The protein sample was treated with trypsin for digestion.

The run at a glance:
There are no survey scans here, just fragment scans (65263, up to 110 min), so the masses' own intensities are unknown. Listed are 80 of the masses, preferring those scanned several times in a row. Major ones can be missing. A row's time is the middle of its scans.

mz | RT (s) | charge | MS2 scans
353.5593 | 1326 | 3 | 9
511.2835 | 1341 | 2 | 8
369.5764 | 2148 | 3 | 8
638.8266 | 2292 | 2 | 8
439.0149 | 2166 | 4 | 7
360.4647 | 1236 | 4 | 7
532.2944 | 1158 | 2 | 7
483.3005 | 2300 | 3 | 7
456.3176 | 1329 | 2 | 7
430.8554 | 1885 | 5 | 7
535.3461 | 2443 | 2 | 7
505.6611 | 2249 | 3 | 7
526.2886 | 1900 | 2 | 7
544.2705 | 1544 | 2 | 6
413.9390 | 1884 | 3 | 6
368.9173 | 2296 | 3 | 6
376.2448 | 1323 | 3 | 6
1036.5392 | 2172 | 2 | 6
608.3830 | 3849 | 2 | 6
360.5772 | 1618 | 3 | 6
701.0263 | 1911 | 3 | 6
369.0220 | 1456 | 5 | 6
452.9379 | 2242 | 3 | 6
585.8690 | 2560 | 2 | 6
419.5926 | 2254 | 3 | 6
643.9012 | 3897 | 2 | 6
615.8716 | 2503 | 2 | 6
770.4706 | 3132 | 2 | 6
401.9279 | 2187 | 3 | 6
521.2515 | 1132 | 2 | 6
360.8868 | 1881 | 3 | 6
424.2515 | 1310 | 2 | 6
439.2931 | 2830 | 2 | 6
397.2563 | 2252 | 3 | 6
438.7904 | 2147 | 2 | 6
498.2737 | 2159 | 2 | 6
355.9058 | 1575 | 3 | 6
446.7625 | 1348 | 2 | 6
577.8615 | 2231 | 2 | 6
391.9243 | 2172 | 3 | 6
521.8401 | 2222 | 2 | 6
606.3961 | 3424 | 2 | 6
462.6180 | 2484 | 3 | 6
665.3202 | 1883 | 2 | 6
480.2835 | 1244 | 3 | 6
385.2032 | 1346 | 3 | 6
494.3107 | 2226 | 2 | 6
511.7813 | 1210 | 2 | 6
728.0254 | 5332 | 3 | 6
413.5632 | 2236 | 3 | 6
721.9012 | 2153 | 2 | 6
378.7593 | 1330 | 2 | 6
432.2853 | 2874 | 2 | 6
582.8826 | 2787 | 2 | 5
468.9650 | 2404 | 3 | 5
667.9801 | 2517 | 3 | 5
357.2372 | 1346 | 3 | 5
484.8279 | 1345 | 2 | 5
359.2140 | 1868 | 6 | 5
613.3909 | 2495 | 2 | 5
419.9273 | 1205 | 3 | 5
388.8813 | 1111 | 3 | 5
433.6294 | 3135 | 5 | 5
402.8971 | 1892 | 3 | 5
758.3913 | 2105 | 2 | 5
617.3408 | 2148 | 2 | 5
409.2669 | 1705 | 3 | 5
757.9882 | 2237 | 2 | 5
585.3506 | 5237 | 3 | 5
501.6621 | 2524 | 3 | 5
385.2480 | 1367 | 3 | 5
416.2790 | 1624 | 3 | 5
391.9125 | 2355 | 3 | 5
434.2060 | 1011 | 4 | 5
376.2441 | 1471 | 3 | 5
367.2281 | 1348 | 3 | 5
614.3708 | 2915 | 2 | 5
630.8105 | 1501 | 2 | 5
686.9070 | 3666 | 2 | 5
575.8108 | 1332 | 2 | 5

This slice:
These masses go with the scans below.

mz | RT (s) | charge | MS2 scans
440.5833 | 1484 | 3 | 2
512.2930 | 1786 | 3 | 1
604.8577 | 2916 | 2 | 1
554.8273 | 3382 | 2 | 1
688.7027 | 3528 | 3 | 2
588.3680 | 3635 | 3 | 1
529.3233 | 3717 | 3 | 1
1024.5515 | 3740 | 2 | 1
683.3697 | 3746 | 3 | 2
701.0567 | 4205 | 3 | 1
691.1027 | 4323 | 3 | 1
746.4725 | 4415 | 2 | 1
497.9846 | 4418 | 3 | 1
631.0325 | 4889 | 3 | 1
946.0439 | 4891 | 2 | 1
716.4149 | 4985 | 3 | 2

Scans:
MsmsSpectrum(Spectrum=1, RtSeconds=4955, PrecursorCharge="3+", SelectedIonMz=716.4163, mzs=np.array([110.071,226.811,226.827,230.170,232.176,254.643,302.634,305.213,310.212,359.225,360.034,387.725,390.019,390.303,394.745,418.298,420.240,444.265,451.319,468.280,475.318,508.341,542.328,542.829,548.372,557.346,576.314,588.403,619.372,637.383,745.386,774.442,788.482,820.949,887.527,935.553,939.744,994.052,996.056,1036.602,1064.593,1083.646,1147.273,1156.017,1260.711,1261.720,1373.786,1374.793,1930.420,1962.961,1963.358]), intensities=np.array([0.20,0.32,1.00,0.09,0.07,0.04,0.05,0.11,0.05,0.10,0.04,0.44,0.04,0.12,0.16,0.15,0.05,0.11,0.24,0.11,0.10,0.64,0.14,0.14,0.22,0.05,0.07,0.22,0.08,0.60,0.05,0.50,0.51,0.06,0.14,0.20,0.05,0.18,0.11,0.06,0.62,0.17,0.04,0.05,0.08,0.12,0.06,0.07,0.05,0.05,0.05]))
Interpreted peaks:
451.319: y1
508.341: y2
637.383: y3
774.442: y4
387.725: y4(2+)
887.527: y5
444.265: y5(2+)
1083.646: y7
542.328: y7(2+)
418.298: b1
475.318: b2
588.403: b3
788.482: b5
935.553: b6
1064.593: b7
1260.711: b9
1373.786: b10
619.372: y3-18
390.303: a1
1036.602: a7
310.212: internal PVL
576.314: internal PVLHE
110.071: immonium H
305.213: tag ion
542.829: y7(2+) M+1
1374.793: b10 M+1
Top hit: (tmtpro)-LGIQ(deam)AFEPVLHEGK(tmtpro) (confidence 98%)

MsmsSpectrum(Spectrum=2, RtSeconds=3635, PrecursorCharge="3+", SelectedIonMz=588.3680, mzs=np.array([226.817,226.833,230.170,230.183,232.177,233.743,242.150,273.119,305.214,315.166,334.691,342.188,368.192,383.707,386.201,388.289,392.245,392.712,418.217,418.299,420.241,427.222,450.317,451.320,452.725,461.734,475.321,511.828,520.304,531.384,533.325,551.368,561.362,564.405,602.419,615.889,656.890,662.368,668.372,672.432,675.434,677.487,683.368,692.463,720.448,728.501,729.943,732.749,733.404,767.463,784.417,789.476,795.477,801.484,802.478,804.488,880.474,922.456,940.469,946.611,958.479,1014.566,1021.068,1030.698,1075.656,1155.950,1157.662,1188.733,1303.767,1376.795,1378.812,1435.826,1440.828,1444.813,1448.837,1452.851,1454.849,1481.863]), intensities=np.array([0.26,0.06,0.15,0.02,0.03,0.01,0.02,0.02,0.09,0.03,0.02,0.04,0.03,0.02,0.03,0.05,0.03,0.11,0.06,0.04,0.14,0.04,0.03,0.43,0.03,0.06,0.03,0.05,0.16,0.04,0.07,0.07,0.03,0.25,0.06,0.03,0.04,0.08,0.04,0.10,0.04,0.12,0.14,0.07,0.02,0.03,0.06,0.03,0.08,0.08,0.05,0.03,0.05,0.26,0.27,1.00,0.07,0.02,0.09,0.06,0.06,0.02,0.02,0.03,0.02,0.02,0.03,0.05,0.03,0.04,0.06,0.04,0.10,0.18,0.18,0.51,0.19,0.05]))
Interpreted peaks:
451.320: y1
1030.698: y3
551.368: y4(2+)
615.889: y5(2+)
672.432: y6(2+)
420.241: b1
533.325: b2
662.368: b3
733.404: b4
880.474: b5
656.890: b6(2+)
392.245: a1
305.214: tag ion
Top hit: (tmtpro)-DIEAFK(tmtpro)K(tmtpro) (confidence 99%)
Another precursor seems to contribute: (tmtpro)-SQYTSSLQLK(tmtpro), 3+, precursor 588.35. Ions: b2 520.304, y2 564.405, b3 683.368, y3 692.463, b4 784.417, b6 958.479

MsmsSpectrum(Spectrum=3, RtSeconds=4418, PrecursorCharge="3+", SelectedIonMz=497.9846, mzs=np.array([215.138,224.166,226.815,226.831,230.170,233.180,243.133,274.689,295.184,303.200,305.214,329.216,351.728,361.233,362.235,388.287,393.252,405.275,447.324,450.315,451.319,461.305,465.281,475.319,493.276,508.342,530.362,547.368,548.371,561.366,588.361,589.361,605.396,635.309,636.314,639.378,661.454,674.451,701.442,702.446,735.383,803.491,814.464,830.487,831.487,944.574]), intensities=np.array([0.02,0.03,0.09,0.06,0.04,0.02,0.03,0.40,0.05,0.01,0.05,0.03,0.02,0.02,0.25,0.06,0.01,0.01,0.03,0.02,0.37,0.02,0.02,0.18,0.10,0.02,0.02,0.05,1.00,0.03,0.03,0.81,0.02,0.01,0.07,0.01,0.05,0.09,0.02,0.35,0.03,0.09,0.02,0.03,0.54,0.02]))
Interpreted peaks:
451.319: y1
548.371: y2
274.689: y2(2+)
661.454: y3
362.235: b1
475.319: b2
589.361: b3
702.446: b4
831.487: b5
944.574: b6
530.362: y2-18
814.464: b5-17
447.324: a2
561.366: a3
674.451: a4
803.491: a5
215.138: internal LE-28
243.133: internal LE
305.214: tag ion
Top hit: (tmtpro)-GINLEIPK(tmtpro) (confidence 99%)

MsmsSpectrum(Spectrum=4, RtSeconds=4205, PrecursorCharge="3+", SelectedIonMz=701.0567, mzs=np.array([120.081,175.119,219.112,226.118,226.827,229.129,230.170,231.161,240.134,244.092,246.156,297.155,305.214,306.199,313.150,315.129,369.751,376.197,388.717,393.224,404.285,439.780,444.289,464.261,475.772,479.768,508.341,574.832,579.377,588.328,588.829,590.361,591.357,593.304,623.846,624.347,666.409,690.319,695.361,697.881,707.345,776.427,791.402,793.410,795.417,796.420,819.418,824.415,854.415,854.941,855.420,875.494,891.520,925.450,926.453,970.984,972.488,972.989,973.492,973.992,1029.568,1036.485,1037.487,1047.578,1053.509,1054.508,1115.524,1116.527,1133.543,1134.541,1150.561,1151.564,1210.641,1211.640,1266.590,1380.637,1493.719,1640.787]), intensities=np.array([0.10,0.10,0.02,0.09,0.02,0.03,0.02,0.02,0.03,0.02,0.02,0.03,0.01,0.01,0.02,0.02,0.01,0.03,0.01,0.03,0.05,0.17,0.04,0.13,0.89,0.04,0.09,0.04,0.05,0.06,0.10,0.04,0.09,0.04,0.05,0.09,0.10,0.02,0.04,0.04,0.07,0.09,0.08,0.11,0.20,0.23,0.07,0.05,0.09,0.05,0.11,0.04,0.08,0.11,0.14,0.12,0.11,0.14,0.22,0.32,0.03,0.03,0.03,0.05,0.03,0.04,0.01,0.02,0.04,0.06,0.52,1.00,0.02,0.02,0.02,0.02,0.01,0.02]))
Interpreted peaks:
508.341: y2
579.377: y3
666.409: y4
891.520: y6
404.285: b1
590.361: b2
776.427: b4
875.494: b5
1047.578: b7
1210.641: b8
1029.568: b7-18
305.214: tag ion
1211.640: b8 M+1
Top hit: (tmtpro)-VWEGVTAYPQSAGK(tmtpro) (confidence 90%)
Another precursor seems to contribute: (tmtpro)-RFLNDPQAFNEAFAR, 3+, precursor 700.70. Ions: y1 175.119, y2 246.156, y3 393.224, y4 464.261, y5 593.304, y6 707.345, y7 854.415, y8 925.450, y9 1053.509, y10 1150.561

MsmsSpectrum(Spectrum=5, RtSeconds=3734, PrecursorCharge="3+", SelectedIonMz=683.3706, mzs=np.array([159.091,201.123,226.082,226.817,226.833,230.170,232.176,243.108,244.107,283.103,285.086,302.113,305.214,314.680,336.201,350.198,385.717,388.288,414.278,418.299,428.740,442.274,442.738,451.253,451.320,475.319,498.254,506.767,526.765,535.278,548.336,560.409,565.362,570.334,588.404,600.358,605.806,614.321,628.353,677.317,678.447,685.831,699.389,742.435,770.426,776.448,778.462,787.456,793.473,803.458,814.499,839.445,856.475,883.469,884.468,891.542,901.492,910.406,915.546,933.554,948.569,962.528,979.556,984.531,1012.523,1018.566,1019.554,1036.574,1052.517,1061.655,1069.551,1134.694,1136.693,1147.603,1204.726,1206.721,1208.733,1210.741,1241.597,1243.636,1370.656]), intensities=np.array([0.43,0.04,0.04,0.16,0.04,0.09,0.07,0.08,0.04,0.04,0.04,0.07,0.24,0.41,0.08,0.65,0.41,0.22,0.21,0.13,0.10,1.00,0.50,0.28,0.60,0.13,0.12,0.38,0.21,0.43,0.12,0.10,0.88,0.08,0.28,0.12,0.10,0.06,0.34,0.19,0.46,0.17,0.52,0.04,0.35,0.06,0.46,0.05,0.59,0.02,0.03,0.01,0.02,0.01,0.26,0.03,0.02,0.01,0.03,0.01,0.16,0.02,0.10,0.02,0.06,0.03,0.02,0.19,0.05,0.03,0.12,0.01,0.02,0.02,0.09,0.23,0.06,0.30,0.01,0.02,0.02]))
Interpreted peaks:
451.320: y1
565.362: y2
678.447: y3
793.473: y4
979.556: y5
1036.574: y6
442.274: b1
628.353: b2
314.680: b2(2+)
699.389: b3
350.198: b3(2+)
770.426: b4
385.717: b4(2+)
884.468: b5
442.738: b5(2+)
1012.523: b6
506.767: b6(2+)
1069.551: b7
535.278: b7(2+)
1370.656: b9
685.831: b9(2+)
548.336: y2-17
776.448: y4-17
962.528: y5-17
1018.566: y6-18
1019.554: y6-17
1147.603: y7-17
498.254: b6-17(2+)
1052.517: b7-17
526.765: b7-17(2+)
677.317: b9-17(2+)
414.278: a1
600.358: a2
742.435: a4
856.475: a5
984.531: a6
243.108: internal NQ
244.107: internal GW
302.113: internal WD
159.091: immonium W
305.214: tag ion
Top hit: (tmtpro)-HWAANQGWDLNK(tmtpro) (confidence 99%)
Another precursor seems to contribute: (tmtpro)-IGLPETK(tmtpro), 2+, precursor 683.43. Ions: b2 475.319, b3 588.404, y4 778.462, b5 814.499, y5 891.542, b6 915.546, y6 948.569

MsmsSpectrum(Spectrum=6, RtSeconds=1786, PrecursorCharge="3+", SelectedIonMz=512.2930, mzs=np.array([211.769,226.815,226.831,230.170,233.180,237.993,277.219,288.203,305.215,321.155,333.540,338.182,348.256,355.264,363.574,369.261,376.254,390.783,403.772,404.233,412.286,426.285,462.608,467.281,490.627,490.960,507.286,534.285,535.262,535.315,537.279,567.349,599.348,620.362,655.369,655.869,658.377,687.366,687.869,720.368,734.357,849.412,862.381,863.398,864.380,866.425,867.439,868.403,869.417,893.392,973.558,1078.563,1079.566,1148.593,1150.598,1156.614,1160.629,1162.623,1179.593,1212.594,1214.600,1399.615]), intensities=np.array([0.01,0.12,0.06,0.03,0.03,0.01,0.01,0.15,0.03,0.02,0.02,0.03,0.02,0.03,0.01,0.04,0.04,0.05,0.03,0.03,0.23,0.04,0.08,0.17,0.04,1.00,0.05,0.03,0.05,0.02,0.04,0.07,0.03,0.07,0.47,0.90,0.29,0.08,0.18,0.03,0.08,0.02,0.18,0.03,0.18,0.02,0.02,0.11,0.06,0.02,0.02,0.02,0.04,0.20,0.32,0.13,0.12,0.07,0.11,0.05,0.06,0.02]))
Interpreted peaks:
338.182: y2
537.279: y4
369.261: b1(2+)
426.285: b2(2+)
535.315: b4(2+)
599.348: b5(2+)
321.155: y2-17
734.357: y6-64
490.960: precursor-64(3+)
305.215: tag ion
Top hit: (tmtpro)-K(tmtpro)NM(ox)AQYR (confidence 90%)

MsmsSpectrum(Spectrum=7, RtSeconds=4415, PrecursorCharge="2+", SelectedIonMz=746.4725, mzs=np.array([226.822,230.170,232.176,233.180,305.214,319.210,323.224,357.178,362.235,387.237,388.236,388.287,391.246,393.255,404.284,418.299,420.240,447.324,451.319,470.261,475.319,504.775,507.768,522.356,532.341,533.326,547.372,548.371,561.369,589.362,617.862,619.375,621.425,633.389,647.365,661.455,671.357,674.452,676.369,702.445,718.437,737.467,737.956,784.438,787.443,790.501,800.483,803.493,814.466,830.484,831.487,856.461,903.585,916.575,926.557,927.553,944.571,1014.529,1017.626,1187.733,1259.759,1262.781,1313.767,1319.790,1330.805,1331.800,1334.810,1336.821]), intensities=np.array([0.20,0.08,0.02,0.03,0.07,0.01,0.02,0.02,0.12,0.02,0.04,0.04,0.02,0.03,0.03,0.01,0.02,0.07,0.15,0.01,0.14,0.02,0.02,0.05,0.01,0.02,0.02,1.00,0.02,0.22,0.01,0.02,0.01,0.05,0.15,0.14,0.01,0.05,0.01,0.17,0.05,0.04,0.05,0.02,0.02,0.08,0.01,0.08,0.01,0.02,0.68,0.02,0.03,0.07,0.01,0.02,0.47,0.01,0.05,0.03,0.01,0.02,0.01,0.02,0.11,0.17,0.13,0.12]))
Same neutral mass as scan 3, in a different charge state and at about the same time. Recurring here: scan 3's b2, b3, b4, b5, b6, y1, y2 and y3.
Interpreted peaks:
451.319: y1
548.371: y2
661.455: y3
790.501: y4
903.585: y5
1017.626: y6
362.235: b1
475.319: b2
589.362: b3
702.445: b4
831.487: b5
944.571: b6
387.237: y4-17(2+)
814.466: b5-17
926.557: b6-18
927.553: b6-17
447.324: a2
561.369: a3
674.452: a4
803.493: a5
916.575: a6
737.467: precursor-18(2+)
737.956: precursor-17(2+)
357.178: internal NLE
470.261: internal INLE
305.214: tag ion
Top hit: (tmtpro)-GINLEIPK(tmtpro) (confidence 99%)

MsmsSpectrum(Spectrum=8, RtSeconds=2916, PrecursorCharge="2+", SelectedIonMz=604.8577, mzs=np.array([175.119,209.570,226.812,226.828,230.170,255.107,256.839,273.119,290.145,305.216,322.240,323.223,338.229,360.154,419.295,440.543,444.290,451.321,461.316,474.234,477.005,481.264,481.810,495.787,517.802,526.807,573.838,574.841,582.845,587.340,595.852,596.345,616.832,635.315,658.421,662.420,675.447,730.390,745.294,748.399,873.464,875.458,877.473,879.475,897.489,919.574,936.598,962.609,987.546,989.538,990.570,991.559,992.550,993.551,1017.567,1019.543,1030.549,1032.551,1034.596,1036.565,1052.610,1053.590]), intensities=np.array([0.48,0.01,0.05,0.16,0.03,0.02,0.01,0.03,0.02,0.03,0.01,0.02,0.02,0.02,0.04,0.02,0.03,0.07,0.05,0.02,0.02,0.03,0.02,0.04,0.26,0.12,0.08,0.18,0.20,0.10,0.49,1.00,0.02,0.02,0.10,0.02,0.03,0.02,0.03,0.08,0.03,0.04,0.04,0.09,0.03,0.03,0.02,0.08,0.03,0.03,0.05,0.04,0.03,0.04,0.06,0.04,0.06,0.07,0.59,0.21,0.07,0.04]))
Interpreted peaks:
175.119: y1
290.145: y2
635.315: y5
748.399: y6
461.316: b1
675.447: b3
919.574: b5
1034.596: b6
517.802: b6(2+)
273.119: y2-17
730.390: y6-18
658.421: b3-17
1017.567: b6-17
595.852: precursor-18(2+)
596.345: precursor-17(2+)
360.154: internal PFD
305.216: tag ion
Top hit: (tmtpro)-RLTPFDR (confidence 90%)

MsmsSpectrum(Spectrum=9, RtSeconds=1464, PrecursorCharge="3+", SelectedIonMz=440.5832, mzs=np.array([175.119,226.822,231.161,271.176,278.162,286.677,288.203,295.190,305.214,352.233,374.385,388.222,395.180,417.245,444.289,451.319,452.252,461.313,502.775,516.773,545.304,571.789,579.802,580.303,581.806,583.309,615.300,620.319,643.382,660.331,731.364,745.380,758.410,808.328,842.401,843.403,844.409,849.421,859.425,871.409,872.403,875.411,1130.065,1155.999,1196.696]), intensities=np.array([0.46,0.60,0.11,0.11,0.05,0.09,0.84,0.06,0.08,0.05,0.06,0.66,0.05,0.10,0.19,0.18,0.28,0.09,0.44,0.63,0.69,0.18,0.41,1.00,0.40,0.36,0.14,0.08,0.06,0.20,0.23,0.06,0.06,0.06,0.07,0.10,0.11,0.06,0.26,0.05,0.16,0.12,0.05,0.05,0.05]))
Interpreted peaks:
175.119: y1
288.203: y2
417.245: y3
545.304: y4
660.331: y5
731.364: y6
859.425: y7
461.313: b1
231.161: b1(2+)
295.190: b2(2+)
388.222: b4(2+)
452.252: b5(2+)
516.773: b6(2+)
271.176: y2-17
842.401: y7-17
286.677: b2-17(2+)
643.382: b3-17
758.410: b4-17
305.214: tag ion
Top hit: (tmtpro)-RQADQEIR (confidence 99%)

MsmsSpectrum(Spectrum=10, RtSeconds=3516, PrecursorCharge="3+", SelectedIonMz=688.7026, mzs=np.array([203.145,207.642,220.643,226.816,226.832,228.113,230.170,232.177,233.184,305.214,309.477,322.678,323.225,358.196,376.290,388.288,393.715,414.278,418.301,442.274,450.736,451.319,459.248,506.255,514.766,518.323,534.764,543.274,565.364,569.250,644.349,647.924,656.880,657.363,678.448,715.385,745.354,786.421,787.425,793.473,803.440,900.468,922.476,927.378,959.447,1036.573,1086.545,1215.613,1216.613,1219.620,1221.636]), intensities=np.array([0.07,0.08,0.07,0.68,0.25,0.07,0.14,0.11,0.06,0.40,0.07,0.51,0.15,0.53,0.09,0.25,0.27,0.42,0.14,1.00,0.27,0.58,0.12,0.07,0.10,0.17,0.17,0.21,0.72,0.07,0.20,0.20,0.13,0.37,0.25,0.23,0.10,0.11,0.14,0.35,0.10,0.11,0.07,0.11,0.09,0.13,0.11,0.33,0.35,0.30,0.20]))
Against scan 5, this peptide measures about 16.00 Da heavier. Shared peaks include that scan's b1, y1, y2, y3, y4 and y6. Shifted by that mass, divided by the ion's charge: that scan's b2 to 644.349, b2(2+) to 322.678, b3 to 715.385, b3(2+) to 358.196, b4 to 786.421.
Interpreted peaks:
451.319: y1
565.364: y2
678.448: y3
793.473: y4
1036.573: y6
442.274: b1
644.349: b2
322.678: b2(2+)
715.385: b3
358.196: b3(2+)
786.421: b4
393.715: b4(2+)
900.468: b5
450.736: b5(2+)
514.766: b6(2+)
543.274: b7(2+)
506.255: b6-17(2+)
534.764: b7-17(2+)
414.278: a1
305.214: tag ion
Top hit: (tmtpro)-HW(ox)AANQGWDLNK(tmtpro) (confidence 90%)

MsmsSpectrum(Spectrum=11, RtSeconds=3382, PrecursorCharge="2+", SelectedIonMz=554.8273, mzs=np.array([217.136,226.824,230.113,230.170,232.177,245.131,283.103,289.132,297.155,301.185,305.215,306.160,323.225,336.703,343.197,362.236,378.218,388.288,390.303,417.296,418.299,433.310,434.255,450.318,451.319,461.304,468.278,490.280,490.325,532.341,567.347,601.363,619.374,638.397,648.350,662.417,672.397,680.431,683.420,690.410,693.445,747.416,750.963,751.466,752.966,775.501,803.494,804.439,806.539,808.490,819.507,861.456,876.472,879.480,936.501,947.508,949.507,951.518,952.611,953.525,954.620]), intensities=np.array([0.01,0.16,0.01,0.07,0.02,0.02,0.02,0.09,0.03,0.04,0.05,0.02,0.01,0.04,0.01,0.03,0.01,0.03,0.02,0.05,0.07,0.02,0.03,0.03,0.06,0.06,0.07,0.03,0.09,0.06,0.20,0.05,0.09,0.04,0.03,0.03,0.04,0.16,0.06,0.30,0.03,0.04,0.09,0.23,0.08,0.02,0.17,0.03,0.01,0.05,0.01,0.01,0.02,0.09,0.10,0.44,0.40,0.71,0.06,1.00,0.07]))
Interpreted peaks:
306.160: y2
490.280: y4
648.350: y6
747.416: y7
362.236: b1
461.304: b2
532.341: b3
619.374: b4
690.410: b5
803.494: b6
289.132: y2-17
601.363: b4-18
672.397: b5-18
433.310: a2
662.417: a5
775.501: a6
305.215: tag ion
Top hit: (tmtpro)-GVASALMR (confidence 99%)

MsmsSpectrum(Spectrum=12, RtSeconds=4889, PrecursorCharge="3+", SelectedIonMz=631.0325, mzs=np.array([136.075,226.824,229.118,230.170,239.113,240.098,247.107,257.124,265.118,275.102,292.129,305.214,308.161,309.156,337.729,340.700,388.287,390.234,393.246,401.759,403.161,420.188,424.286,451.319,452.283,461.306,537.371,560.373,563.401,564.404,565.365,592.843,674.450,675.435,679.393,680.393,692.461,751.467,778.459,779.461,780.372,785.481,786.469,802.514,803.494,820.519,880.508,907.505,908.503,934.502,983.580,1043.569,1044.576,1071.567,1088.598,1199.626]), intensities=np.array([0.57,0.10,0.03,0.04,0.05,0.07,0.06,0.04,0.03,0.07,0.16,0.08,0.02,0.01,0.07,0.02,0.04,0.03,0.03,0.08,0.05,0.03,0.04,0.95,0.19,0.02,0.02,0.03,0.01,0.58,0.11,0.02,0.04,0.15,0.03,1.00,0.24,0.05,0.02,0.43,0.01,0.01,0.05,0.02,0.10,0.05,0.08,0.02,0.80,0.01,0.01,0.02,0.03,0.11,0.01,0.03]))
Interpreted peaks:
451.319: y1
564.404: y2
692.461: y3
820.519: y4
983.580: y5
452.283: b1
565.365: b2
680.393: b3
779.461: b4
908.503: b5
1071.567: b6
1199.626: b7
674.450: y3-18
675.435: y3-17
802.514: y4-18
803.494: y4-17
424.286: a1
537.371: a2
751.467: a4
880.508: a5
1043.569: a6
229.118: internal LD
257.124: internal QQ
292.129: internal YQ
420.188: internal YQQ
136.075: immonium Y
305.214: tag ion
1044.576: a6 M+1
Top hit: (tmtpro)-FLDVEYQQLK(tmtpro) (confidence 99%)

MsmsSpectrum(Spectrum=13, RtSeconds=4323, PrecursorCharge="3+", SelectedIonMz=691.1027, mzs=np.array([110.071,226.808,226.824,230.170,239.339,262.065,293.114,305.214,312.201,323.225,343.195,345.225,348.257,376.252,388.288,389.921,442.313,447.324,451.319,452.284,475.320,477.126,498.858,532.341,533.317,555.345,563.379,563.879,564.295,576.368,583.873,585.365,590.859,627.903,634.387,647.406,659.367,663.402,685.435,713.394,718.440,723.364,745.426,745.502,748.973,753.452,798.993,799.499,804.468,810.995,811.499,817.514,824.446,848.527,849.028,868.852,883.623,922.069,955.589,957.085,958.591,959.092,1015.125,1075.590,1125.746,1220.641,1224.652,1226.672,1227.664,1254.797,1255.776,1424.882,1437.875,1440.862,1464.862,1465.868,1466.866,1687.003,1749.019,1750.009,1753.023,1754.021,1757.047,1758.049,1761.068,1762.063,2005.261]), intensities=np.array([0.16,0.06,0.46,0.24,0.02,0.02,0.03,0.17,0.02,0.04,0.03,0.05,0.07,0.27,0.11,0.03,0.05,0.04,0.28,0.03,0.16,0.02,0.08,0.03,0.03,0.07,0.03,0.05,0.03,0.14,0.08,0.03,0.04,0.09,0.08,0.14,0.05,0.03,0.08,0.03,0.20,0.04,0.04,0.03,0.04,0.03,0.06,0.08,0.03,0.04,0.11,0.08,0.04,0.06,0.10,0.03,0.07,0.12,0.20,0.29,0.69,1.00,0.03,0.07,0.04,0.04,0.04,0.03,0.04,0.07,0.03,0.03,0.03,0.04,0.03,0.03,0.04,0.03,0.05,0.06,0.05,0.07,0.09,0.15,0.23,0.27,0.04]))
Interpreted peaks:
451.319: y1
883.623: y2
442.313: y2(2+)
498.858: y3(2+)
1125.746: y4
563.379: y4(2+)
1254.797: y5
627.903: y5(2+)
1424.882: y7
576.368: b3
647.406: b4
817.514: b6
1075.590: b8
810.995: b10(2+)
799.499: b6-18
685.435: precursor-17(3+)
305.214: tag ion
Top hit: (tmtpro)-SLAALGEELK(tmtpro)K(tmtpro) (confidence 99%)

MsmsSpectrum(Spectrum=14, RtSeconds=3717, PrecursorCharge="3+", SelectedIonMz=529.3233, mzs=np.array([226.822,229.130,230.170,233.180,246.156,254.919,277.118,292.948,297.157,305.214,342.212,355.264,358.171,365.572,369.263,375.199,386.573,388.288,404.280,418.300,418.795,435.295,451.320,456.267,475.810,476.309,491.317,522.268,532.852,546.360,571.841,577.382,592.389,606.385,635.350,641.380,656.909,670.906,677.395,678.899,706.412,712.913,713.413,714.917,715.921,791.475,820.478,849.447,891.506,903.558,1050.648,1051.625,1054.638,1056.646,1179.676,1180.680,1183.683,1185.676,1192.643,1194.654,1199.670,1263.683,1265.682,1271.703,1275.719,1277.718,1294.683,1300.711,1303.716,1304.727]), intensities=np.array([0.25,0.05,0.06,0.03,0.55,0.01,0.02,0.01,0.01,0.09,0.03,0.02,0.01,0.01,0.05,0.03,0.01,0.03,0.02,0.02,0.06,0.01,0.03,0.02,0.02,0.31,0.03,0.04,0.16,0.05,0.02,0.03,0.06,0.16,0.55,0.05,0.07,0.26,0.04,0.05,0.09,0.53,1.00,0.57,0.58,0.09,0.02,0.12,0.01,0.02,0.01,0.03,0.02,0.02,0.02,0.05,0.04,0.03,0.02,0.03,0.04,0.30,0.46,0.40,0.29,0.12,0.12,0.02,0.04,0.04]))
Interpreted peaks:
246.156: y2
375.199: y3
522.268: y4
635.350: y5
849.447: y7
369.263: b1(2+)
418.795: b2(2+)
476.309: b3(2+)
532.852: b4(2+)
606.385: b5(2+)
670.906: b6(2+)
229.130: y2-17
358.171: y3-17
305.214: tag ion
Top hit: (tmtpro)-K(tmtpro)VDLFEAR (confidence 99%)

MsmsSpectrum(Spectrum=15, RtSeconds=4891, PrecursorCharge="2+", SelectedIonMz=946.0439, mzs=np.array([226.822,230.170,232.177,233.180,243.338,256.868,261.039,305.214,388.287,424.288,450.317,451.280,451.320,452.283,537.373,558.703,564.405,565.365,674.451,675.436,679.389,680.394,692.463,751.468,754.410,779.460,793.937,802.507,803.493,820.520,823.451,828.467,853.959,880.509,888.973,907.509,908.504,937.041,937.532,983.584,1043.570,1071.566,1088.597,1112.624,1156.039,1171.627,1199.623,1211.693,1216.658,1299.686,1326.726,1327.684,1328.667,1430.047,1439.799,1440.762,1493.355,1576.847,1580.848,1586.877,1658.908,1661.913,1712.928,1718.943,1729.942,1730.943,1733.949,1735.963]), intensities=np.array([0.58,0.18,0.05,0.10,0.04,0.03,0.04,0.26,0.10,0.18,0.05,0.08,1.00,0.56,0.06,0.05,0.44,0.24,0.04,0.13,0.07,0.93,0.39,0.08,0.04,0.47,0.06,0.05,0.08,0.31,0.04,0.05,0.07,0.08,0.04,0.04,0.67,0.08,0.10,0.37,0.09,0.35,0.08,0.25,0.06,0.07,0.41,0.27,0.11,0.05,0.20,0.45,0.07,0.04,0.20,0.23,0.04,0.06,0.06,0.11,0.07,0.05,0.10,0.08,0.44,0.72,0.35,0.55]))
The same neutral mass as scan 12, at another charge and at about the same time. Shared peaks include that scan's b5, b6, b7, y1, y2, y3, y4 and y5.
Interpreted peaks:
451.320: y1
564.405: y2
692.463: y3
820.520: y4
983.584: y5
1112.624: y6
1211.693: y7
1326.726: y8
1439.799: y9
452.283: b1
565.365: b2
680.394: b3
779.460: b4
908.504: b5
1071.566: b6
1199.623: b7
1327.684: b8
1440.762: b9
674.451: y3-18
675.436: y3-17
802.507: y4-18
803.493: y4-17
424.288: a1
537.373: a2
751.468: a4
880.509: a5
1043.570: a6
1171.627: a7
1299.686: a8
937.041: precursor-18(2+)
937.532: precursor-17(2+)
305.214: tag ion
Top hit: (tmtpro)-FLDVEYQQLK(tmtpro) (confidence 99%)

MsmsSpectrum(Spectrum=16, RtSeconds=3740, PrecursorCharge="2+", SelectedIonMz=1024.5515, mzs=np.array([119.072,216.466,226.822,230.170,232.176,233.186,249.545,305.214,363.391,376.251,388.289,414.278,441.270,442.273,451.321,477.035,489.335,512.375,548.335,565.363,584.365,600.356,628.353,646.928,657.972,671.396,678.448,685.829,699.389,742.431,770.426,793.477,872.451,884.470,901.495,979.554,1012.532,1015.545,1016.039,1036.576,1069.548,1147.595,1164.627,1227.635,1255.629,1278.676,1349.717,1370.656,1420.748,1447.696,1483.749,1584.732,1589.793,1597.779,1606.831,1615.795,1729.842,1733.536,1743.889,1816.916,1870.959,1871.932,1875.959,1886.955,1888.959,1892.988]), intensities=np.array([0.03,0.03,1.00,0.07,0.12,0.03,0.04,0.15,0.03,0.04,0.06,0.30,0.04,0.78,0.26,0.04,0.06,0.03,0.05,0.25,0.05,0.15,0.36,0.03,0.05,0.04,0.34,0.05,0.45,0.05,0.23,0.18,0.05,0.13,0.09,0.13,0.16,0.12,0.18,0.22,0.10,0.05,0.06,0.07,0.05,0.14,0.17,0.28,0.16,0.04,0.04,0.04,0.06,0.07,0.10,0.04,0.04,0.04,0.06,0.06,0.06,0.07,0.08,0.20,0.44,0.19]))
The same neutral mass as scan 5, at another charge and at about the same time. Shared peaks include scan 5's b9, b9(2+), y1, y2, y3, y4, y5 and y6.
Interpreted peaks:
451.321: y1
565.363: y2
678.448: y3
793.477: y4
979.554: y5
1036.576: y6
1164.627: y7
1278.676: y8
1349.717: y9
1420.748: y10
1606.831: y11
442.273: b1
628.353: b2
699.389: b3
770.426: b4
884.470: b5
1012.532: b6
1069.548: b7
1255.629: b8
1370.656: b9
685.829: b9(2+)
1483.749: b10
1597.779: b11
548.335: y2-17
1589.793: y11-17
414.278: a1
600.356: a2
671.396: a3
742.431: a4
1227.635: a8
1015.545: precursor-18(2+)
1016.039: precursor-17(2+)
305.214: tag ion
Top hit: (tmtpro)-HWAANQGWDLNK(tmtpro) (confidence 99%)

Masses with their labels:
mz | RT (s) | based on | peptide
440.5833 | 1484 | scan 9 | (tmtpro)-RQADQEIR
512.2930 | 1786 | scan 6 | (tmtpro)-K(tmtpro)NM(ox)AQYR
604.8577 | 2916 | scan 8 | (tmtpro)-RLTPFDR
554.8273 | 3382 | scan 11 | (tmtpro)-GVASALMR
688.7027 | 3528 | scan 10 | (tmtpro)-HW(ox)AANQGWDLNK(tmtpro)
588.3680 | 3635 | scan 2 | (tmtpro)-DIEAFK(tmtpro)K(tmtpro)
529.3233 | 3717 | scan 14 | (tmtpro)-K(tmtpro)VDLFEAR
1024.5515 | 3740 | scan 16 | (tmtpro)-HWAANQGWDLNK(tmtpro)
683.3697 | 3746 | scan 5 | (tmtpro)-HWAANQGWDLNK(tmtpro)
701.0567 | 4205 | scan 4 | (tmtpro)-VWEGVTAYPQSAGK(tmtpro)
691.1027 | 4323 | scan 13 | (tmtpro)-SLAALGEELK(tmtpro)K(tmtpro)
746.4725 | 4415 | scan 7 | (tmtpro)-GINLEIPK(tmtpro)
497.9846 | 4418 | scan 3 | (tmtpro)-GINLEIPK(tmtpro)
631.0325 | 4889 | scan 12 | (tmtpro)-FLDVEYQQLK(tmtpro)
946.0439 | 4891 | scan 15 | (tmtpro)-FLDVEYQQLK(tmtpro)
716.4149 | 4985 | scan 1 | (tmtpro)-LGIQ(deam)AFEPVLHEGK(tmtpro)